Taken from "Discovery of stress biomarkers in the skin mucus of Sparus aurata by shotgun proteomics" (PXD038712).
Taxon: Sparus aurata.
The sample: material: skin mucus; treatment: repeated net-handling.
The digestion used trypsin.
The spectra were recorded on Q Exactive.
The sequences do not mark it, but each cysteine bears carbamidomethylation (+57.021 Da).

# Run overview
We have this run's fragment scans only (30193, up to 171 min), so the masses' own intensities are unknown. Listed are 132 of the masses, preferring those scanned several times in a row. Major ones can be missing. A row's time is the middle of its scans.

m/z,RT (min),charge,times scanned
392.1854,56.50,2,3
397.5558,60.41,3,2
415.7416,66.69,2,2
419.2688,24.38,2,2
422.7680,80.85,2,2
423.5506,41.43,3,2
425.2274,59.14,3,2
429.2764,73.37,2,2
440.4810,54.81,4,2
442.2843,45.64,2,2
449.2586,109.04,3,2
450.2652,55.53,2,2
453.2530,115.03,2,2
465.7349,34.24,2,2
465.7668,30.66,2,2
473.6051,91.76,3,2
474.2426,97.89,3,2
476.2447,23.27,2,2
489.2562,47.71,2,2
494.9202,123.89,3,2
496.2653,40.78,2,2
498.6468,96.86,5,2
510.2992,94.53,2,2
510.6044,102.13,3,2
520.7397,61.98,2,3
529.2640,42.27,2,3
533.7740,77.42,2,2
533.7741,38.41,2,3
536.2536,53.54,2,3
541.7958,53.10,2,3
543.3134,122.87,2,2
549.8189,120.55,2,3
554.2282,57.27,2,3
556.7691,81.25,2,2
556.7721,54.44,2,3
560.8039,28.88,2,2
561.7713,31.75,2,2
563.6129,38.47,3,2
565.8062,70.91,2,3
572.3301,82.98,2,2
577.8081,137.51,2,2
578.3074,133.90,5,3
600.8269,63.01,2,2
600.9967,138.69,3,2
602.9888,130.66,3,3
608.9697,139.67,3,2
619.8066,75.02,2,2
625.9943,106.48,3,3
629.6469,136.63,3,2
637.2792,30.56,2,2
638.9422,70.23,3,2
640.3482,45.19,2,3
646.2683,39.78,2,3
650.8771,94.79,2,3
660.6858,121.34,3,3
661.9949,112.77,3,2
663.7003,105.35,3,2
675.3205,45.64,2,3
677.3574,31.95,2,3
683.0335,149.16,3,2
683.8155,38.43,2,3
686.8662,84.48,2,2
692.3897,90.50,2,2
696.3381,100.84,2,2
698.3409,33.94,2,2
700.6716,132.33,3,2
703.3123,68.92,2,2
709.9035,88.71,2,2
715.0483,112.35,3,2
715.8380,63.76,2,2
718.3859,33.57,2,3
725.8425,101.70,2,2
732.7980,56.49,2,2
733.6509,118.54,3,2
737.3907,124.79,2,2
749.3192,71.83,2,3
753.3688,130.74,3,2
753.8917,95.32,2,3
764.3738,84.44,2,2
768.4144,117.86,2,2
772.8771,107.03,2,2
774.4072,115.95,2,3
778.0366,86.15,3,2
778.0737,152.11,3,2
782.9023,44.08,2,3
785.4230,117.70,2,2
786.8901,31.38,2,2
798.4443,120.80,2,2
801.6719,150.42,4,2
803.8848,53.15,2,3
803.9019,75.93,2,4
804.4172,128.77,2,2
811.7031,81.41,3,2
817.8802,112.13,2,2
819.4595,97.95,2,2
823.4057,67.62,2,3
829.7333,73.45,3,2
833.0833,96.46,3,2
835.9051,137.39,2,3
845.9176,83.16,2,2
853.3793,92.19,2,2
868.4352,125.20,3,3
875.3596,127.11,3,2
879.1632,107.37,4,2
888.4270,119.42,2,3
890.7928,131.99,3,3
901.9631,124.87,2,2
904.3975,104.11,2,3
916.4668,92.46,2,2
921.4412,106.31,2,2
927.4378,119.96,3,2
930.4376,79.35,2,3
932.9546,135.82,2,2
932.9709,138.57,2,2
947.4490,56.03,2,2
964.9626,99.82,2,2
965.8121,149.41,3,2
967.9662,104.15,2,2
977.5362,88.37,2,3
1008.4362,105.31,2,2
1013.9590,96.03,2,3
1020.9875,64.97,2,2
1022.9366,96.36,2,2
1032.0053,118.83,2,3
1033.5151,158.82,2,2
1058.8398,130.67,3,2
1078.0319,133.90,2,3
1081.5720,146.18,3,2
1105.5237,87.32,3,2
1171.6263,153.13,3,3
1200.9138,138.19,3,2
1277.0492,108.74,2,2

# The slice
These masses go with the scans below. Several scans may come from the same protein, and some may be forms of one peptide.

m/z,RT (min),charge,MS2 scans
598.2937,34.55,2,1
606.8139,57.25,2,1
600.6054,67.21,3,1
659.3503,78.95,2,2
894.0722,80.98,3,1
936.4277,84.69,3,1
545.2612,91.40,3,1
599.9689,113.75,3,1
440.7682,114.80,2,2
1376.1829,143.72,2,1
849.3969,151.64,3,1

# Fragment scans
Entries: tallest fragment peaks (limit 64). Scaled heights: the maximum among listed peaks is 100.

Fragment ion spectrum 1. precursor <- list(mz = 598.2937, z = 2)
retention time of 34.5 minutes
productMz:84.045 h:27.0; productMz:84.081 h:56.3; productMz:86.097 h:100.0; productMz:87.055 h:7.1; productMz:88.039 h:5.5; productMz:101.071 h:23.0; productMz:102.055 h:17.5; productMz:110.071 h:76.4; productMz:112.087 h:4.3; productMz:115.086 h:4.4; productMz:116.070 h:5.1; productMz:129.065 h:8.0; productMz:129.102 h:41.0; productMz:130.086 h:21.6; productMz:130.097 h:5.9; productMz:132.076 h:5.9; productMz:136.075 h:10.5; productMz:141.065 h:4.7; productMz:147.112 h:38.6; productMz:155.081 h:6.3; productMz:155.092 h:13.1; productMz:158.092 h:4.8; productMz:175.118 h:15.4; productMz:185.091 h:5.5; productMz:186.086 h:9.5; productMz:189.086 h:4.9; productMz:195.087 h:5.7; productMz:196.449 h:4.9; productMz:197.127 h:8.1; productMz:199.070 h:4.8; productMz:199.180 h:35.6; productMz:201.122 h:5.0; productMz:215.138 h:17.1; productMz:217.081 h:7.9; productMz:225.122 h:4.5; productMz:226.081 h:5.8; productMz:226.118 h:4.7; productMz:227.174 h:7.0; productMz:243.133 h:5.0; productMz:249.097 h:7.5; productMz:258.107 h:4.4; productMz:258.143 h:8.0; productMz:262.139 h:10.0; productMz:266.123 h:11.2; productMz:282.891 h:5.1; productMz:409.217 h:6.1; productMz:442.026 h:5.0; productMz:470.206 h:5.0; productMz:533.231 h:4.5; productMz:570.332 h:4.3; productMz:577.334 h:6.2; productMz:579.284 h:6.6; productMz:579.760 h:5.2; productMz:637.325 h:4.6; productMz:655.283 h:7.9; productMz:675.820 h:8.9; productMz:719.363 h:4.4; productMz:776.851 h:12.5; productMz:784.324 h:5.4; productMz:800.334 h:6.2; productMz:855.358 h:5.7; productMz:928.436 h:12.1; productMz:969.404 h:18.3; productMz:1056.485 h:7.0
Best match: LINAENACYK
Confidence in the match: confident, 99%
Matched peaks:
84.05 → Imm-E-H2O
84.08 → Imm-K-NH3
86.10 → Imm-L/I
87.06 → Imm-N
102.06 → Imm-E
129.10 → y1-H2O
130.09 → y1-NH3
136.08 → Imm-Y
147.11 → y1
199.18 → a2
227.17 → b2
470.21 → y3
533.23 → y9-NH3++
637.33 → b6-H2O
655.28 → y5
784.32 → y6
855.36 → y7
969.40 → y8

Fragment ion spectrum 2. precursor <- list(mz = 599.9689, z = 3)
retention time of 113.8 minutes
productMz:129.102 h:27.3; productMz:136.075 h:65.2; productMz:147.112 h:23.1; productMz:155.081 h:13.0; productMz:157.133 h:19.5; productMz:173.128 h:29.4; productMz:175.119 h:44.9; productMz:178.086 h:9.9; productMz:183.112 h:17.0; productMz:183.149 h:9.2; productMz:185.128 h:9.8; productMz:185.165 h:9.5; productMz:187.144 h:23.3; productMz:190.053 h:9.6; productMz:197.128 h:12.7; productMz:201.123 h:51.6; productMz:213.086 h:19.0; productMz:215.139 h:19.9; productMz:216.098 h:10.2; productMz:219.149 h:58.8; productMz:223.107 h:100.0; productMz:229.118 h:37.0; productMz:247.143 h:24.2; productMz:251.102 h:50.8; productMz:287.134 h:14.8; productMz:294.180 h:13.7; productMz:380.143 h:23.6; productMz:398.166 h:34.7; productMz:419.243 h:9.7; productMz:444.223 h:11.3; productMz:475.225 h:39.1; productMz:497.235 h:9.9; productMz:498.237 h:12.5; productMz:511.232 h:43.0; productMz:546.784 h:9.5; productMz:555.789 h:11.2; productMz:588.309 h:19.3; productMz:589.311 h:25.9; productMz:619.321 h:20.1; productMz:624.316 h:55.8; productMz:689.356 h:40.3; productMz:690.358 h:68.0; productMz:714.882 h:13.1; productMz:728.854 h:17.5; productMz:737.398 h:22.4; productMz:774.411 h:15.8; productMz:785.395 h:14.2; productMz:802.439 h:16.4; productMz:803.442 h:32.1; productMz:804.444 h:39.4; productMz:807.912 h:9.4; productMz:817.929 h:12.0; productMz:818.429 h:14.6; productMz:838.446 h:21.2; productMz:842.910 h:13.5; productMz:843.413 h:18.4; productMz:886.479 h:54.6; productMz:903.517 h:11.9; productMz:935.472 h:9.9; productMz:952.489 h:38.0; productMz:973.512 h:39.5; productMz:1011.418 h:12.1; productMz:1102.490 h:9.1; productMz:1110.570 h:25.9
Best match: LDLSCVHSPAVAELMR
Confidence in the match: fairly confident, 95%
Matched peaks:
175.12 → y1
201.12 → a2
229.12 → b2
419.24 → y3
546.78 → y10-H2O++
555.79 → y10++
619.32 → y5
728.85 → y13++
785.40 → y14++
842.91 → y15++
843.41 → y15++ 13C
886.48 → y8
973.51 → y9
1110.57 → y10
Probably co-isolated: VFNTIIGCFK/2 at m/z 599.82, with y1 147.11, b2 247.14, y2 294.18, y4 511.23, y5 624.32, y6 737.40, y7 838.45, y8 952.49

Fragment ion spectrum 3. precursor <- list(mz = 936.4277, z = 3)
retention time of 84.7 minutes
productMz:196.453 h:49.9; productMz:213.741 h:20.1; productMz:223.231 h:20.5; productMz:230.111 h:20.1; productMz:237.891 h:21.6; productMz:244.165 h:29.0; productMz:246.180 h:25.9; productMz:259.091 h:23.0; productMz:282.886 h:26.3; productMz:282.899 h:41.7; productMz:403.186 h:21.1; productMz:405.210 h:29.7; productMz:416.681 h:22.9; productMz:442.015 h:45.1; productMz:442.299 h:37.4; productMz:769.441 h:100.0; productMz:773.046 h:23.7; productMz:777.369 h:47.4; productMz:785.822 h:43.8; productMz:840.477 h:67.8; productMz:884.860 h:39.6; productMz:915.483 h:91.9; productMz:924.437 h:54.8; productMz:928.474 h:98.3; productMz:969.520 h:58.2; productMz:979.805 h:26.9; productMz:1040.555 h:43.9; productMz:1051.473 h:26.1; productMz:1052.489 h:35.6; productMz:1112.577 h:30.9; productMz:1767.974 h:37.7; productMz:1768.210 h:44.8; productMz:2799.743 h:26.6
Best match: KFEEMKEEEEEEEAAEAPETPVVK
Confidence in the match: fairly confident, 90%
Matched peaks:
246.18 → y2
405.21 → b3
442.30 → y4
769.44 → y7
840.48 → y8
969.52 → y9
1040.56 → y10
1051.47 → b8

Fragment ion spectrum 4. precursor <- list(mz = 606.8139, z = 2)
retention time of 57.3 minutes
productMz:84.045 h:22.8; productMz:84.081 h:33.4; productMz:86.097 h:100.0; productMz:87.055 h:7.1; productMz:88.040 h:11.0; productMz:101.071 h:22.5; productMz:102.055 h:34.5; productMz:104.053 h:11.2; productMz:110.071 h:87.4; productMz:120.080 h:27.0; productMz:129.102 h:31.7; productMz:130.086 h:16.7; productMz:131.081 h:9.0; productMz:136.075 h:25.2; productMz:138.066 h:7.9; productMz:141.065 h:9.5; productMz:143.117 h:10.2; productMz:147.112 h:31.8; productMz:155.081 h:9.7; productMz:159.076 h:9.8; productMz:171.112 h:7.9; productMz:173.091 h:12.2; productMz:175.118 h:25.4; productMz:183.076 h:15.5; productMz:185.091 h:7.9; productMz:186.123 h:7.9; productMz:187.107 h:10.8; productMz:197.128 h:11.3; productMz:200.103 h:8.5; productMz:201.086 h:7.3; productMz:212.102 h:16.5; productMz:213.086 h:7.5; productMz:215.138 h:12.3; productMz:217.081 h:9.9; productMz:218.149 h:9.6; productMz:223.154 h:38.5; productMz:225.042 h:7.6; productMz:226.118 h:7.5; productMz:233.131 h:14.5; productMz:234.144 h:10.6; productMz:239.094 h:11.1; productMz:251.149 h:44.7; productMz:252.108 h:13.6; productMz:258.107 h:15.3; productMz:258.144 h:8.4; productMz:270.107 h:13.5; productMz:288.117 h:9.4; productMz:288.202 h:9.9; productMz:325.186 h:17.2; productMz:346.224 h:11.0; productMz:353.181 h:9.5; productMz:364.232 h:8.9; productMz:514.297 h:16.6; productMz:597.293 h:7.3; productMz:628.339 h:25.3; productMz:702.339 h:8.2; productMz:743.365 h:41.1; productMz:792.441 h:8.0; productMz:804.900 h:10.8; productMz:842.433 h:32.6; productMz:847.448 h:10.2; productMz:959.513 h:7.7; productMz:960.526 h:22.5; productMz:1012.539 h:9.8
Best match: EAGLVDNPELR
Confidence in the match: confident, 99%
Matched peaks:
84.05 → Imm-E-H2O
86.10 → Imm-L/I
87.06 → Imm-N
88.04 → Imm-D
102.06 → a1
173.09 → a2
175.12 → y1
183.08 → b2-H2O
201.09 → b2
258.11 → b3
288.20 → y2
353.18 → b4-H2O
514.30 → y4
628.34 → y5
743.37 → y6
842.43 → y7
1012.54 → y9

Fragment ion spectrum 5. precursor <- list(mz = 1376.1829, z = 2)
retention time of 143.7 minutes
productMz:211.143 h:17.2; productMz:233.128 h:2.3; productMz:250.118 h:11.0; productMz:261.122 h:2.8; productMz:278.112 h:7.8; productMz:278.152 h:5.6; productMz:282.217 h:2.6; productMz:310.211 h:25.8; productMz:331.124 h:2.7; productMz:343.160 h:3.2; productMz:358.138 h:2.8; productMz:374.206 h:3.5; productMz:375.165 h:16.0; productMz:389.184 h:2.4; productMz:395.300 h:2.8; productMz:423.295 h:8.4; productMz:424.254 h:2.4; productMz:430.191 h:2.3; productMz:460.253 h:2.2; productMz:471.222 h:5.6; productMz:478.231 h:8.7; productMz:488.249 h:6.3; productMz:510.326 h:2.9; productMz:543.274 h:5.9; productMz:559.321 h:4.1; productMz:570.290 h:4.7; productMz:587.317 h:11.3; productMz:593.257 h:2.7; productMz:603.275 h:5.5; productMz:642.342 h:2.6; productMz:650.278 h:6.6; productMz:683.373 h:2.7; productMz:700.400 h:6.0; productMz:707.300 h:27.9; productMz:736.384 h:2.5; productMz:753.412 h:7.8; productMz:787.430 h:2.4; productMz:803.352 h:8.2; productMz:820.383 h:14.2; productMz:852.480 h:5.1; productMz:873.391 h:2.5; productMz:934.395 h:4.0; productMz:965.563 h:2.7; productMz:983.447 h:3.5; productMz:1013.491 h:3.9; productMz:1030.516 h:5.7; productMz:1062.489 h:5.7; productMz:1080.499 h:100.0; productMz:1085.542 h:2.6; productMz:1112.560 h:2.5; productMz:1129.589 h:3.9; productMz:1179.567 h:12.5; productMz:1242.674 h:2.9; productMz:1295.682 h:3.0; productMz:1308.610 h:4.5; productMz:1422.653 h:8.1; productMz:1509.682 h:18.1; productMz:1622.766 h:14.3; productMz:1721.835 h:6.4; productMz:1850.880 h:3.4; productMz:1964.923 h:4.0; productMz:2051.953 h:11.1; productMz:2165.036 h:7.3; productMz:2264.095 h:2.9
Best match: NYPIVLSNEVLSNEVPYLGGDAEMK
Confidence in the match: confident, 99%
Matched peaks:
211.14 → int(PI)
250.12 → a2
261.12 → y2-NH3
278.11 → b2
278.15 → y2
310.21 → int(PIV)
331.12 → int(SNE)
343.16 → int(NEV)
358.14 → b3-NH3
374.21 → int(YPI)
375.17 → b3
389.18 → y3-H2O
423.30 → int(PIVL)
430.19 → int(SNEV)
460.25 → a4
471.22 → b4-NH3
478.23 → y4
488.25 → b4
510.33 → int(PIVLS)
559.32 → a5
570.29 → b5-NH3
587.32 → b5
593.26 → y5
603.28 → int(PYLGGD)
650.28 → y6
683.37 → b6-NH3
700.40 → b6
707.30 → y7
787.43 → b7
803.35 → y8-NH3
820.38 → y8
983.45 → y9
1013.49 → b9-NH3
1030.52 → b9
1062.49 → y10-H2O
1080.50 → y10
1112.56 → b10-NH3
1129.59 → b10
1179.57 → y11
1242.67 → b11
1308.61 → y12
1422.65 → y13
1509.68 → y14
1622.77 → y15
1721.84 → y16
1850.88 → y17
1964.92 → y18
2051.95 → y19
2165.04 → y20
2264.10 → y21

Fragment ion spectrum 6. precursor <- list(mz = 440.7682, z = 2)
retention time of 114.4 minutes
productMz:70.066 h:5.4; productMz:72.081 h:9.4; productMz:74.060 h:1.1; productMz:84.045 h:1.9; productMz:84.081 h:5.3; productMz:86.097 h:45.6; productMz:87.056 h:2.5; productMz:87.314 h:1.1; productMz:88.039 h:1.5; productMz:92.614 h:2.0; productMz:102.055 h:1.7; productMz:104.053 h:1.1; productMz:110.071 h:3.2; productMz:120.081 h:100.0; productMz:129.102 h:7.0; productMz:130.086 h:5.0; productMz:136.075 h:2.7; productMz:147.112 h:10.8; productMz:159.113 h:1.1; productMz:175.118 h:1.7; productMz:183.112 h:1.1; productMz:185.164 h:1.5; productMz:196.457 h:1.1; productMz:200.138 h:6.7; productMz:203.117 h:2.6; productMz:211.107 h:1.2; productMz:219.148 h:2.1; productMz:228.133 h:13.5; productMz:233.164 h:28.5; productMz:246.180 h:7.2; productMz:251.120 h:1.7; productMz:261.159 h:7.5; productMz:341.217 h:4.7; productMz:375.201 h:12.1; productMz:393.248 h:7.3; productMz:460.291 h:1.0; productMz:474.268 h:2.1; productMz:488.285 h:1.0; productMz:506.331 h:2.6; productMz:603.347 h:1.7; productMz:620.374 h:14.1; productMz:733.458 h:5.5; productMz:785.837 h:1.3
Best match: FLNIFVK
Confidence in the match: confident, 99%
Matched peaks:
72.08 → Imm-V
84.08 → Imm-K-NH3
86.10 → Imm-L/I
87.06 → Imm-N
120.08 → Imm-F
129.10 → y1-H2O
130.09 → y1-NH3
147.11 → y1
200.14 → int(LN-CO)
228.13 → int(LN)
233.16 → a2
246.18 → y2
261.16 → b2
341.22 → int(LNI)
375.20 → b3
393.25 → y3
460.29 → a4
474.27 → int(NIFV)
488.29 → b4
506.33 → y4
603.35 → y5-NH3
620.37 → y5
733.46 → y6

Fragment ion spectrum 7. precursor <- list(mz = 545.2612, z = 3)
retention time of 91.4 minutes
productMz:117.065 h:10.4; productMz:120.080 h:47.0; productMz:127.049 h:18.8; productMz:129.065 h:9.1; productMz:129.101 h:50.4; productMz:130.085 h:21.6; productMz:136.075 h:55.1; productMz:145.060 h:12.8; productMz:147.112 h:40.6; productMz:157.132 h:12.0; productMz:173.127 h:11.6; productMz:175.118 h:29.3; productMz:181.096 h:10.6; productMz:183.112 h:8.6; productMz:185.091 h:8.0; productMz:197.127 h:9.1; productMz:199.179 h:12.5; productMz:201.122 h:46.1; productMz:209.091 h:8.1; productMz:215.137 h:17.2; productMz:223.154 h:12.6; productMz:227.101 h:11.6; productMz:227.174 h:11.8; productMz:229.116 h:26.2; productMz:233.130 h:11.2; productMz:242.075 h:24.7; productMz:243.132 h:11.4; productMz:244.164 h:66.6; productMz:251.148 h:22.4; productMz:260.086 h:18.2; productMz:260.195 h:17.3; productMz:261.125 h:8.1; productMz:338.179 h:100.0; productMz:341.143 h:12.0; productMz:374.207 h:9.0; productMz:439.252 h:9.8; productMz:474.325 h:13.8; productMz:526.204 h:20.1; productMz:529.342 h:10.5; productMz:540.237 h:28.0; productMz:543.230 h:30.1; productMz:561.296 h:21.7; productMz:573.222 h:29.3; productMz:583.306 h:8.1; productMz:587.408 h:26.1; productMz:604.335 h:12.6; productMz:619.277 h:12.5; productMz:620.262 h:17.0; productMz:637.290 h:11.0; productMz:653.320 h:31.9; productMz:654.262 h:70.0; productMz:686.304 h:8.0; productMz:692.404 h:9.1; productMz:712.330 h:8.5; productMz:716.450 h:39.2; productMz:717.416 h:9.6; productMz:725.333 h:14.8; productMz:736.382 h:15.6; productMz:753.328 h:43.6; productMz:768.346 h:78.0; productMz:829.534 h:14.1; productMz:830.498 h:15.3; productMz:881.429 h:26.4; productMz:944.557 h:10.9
Best match: HLCDQVIDISDYR
Confidence in the match: confident, 99%
Matched peaks:
136.08 → Imm-Y
175.12 → y1
223.15 → a2
251.15 → b2
338.18 → y2
526.20 → b4
540.24 → y4
653.32 → y5
654.26 → b5
725.33 → a6
753.33 → b6
768.35 → y6
881.43 → y7

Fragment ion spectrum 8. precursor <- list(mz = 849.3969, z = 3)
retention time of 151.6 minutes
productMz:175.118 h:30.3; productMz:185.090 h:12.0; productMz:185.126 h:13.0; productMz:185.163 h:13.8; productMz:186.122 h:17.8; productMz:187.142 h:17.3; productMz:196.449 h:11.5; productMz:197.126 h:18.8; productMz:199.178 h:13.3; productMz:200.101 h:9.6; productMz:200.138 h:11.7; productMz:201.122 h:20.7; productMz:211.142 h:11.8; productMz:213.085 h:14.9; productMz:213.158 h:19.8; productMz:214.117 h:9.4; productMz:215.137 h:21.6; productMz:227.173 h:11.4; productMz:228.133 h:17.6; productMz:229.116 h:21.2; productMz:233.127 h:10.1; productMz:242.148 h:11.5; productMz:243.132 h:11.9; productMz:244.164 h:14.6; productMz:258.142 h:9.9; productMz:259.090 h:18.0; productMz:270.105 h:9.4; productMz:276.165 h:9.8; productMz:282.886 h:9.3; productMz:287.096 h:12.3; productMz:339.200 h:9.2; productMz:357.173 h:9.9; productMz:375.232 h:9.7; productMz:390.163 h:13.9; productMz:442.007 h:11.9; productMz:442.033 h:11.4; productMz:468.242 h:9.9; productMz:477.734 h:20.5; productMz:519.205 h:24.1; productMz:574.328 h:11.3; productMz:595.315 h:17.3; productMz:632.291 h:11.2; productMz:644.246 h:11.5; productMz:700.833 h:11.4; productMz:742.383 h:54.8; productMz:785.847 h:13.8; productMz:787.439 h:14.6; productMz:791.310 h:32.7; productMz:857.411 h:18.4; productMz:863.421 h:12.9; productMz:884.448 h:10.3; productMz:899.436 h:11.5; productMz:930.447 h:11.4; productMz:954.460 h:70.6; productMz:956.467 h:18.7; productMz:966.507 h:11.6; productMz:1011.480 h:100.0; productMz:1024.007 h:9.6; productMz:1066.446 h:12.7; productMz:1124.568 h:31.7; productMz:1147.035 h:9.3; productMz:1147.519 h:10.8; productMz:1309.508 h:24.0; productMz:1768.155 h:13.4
Best match: DGNLEDFPYEELLGPDFGYVTR
Confidence in the match: confident, 99%
Matched peaks:
175.12 → y1
270.11 → int(GPD)
276.17 → y2
287.10 → b3
357.17 → int(NLE)
375.23 → y3
390.16 → int(PYE)
477.73 → y8++
519.21 → int(PYEE)
595.32 → y5
632.29 → int(PYEEL)
644.25 → b6
742.38 → y6
791.31 → b7
857.41 → y7
954.46 → y8
1011.48 → y9
1124.57 → y10
1309.51 → b11

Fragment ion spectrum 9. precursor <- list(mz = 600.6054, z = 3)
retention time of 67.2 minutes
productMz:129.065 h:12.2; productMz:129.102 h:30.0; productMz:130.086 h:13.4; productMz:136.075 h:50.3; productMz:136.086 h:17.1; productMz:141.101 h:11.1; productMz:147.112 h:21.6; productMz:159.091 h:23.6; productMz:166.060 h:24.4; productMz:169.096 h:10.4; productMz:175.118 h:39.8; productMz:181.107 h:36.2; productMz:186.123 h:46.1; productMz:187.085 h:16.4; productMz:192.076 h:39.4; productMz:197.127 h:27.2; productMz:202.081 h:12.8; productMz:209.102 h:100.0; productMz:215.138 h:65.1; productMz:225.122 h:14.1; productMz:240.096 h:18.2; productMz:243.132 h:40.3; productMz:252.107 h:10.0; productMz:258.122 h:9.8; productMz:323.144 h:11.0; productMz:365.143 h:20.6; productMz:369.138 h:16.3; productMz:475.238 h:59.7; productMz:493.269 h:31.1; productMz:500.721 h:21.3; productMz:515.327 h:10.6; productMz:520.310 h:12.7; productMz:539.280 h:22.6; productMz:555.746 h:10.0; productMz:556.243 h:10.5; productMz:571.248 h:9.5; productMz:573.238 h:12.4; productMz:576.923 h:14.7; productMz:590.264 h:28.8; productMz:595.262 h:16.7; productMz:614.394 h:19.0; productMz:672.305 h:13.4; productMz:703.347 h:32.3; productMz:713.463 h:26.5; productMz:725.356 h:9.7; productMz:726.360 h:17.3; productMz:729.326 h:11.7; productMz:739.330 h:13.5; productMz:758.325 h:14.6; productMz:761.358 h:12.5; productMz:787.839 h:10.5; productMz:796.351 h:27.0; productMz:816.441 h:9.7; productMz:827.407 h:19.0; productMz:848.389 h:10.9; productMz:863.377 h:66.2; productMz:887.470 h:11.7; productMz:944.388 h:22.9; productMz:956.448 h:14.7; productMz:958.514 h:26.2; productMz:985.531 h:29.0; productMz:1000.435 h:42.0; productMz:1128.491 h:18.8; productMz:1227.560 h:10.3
Best match: AHNSYVQHCIDWNR
Confidence in the match: confident, 99%
Matched peaks:
136.08 → Imm-Y
159.09 → Imm-W
175.12 → y1
181.11 → a2
202.08 → int(NS)
209.10 → b2
252.11 → int(HN)
323.14 → b3
365.14 → int(NSY)
475.24 → y3
500.72 → y7++
555.75 → y8-H2O++
556.24 → y8-H2O++ 13C
573.24 → b5
576.92 → y13+++
590.26 → y4
672.31 → b6
703.35 → y5
739.33 → y11++
787.84 → y12-NH3++
796.35 → y12++
863.38 → y6
1000.44 → y7
1128.49 → y8
1227.56 → y9

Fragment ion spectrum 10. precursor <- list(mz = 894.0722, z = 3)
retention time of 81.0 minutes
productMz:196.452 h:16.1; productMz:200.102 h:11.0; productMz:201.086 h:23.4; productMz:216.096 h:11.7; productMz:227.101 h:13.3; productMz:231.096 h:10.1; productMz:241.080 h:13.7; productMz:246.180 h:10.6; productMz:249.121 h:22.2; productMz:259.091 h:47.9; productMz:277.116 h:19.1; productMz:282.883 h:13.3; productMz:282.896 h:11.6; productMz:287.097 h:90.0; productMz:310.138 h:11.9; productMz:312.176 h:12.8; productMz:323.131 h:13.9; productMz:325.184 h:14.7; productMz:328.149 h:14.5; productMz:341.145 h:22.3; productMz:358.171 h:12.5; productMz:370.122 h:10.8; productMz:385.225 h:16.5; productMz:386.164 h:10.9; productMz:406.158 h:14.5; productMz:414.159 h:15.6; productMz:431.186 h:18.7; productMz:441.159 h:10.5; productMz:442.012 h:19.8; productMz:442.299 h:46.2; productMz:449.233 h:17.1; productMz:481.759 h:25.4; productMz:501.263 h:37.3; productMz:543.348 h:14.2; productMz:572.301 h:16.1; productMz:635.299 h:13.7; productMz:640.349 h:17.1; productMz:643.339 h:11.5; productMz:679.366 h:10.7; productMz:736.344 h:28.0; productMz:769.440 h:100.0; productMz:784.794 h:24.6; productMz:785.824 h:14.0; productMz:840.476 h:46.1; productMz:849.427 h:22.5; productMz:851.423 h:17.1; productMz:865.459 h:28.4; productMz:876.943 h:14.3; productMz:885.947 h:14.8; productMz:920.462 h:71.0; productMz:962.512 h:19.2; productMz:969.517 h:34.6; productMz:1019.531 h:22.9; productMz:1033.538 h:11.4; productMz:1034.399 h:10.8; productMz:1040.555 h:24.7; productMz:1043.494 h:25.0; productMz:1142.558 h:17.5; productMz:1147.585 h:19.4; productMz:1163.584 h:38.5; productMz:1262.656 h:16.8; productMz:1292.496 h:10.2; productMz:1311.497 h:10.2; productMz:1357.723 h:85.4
Best match: FEEMKEEEEEEEAAEAPETPVVK via the M+1 peak
Confidence in the match: fairly confident, 90%
Matched peaks:
246.18 → y2
249.12 → a2
277.12 → b2
310.14 → int(PET-H2O)
328.15 → int(PET)
385.23 → y7++
406.16 → b3
442.30 → y4
543.35 → y5
769.44 → y7
784.79 → b12++
840.48 → y8
969.52 → y9
1034.40 → b8-H2O
1040.56 → y10
1292.50 → b10-H2O

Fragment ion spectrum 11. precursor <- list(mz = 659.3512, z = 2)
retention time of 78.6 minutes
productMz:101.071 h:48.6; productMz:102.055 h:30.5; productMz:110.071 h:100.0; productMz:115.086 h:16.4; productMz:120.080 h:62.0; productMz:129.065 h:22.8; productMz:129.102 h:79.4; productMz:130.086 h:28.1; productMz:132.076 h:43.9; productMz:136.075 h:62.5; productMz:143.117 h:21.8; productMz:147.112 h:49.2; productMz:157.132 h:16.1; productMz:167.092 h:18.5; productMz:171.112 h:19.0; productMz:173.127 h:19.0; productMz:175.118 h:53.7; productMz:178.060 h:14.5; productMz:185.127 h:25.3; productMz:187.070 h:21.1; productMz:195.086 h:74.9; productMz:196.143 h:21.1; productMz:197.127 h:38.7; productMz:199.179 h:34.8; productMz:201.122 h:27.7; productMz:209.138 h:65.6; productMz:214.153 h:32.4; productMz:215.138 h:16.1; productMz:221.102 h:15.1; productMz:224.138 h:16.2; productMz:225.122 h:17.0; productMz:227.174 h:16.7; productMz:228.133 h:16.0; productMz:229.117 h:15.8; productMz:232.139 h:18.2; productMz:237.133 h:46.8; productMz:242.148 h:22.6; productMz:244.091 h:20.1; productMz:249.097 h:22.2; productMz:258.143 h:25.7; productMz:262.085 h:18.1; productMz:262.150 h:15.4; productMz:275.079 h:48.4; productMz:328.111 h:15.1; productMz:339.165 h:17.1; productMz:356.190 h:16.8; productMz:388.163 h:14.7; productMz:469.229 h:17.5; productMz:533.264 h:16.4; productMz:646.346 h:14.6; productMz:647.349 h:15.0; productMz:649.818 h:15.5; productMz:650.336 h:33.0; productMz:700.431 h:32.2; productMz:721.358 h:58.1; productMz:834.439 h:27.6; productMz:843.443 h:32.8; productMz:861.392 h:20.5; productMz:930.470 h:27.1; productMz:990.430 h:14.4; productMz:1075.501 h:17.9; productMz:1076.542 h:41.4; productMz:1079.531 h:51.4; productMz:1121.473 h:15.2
Best match: QLNQIAQEAFR
Confidence in the match: confident, 99%
Matched peaks:
101.07 → a1
102.06 → Imm-E
120.08 → Imm-F
175.12 → y1
214.15 → a2
224.14 → b2-H2O
225.12 → b2-NH3
242.15 → b2
339.17 → b3-NH3
356.19 → b3
650.34 → parent-H2O++
721.36 → y6
834.44 → y7
1076.54 → y9

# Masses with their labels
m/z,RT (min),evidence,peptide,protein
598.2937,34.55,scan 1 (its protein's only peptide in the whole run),LINAENACYK,rap1gap2 (rests on one peptide)
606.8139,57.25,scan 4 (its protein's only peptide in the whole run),EAGLVDNPELR,FBXO22 (rests on one peptide)
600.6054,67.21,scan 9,AHNSYVQHCIDWNR,PADI1
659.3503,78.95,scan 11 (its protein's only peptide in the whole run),QLNQIAQEAFR,daxx (rests on one peptide)
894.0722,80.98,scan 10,FEEMKEEEEEEEAAEAPETPVVK via the M+1 peak,NOP58
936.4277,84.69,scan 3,KFEEMKEEEEEEEAAEAPETPVVK,NOP58
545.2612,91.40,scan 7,HLCDQVIDISDYR,NOP58
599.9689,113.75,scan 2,LDLSCVHSPAVAELMR,NOP58
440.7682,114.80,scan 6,FLNIFVK,PADI1
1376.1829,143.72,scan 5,NYPIVLSNEVLSNEVPYLGGDAEMK,PADI1
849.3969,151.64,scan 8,DGNLEDFPYEELLGPDFGYVTR,PADI1

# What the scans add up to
- Scans 2, 3, 7 and 10: 4 peptides of Nucleolar protein 58 (NOP58, A0A671Z2K8). These scans cover residues 103-118, 257-269 and 445-468 of its 539 residues.
- Scans 5, 6, 8 and 9: 4 peptides of protein-arginine deiminase (PADI1, A0A671YIK1). These scans cover residues 245-276, 401-422 and 565-578 of its 696 residues.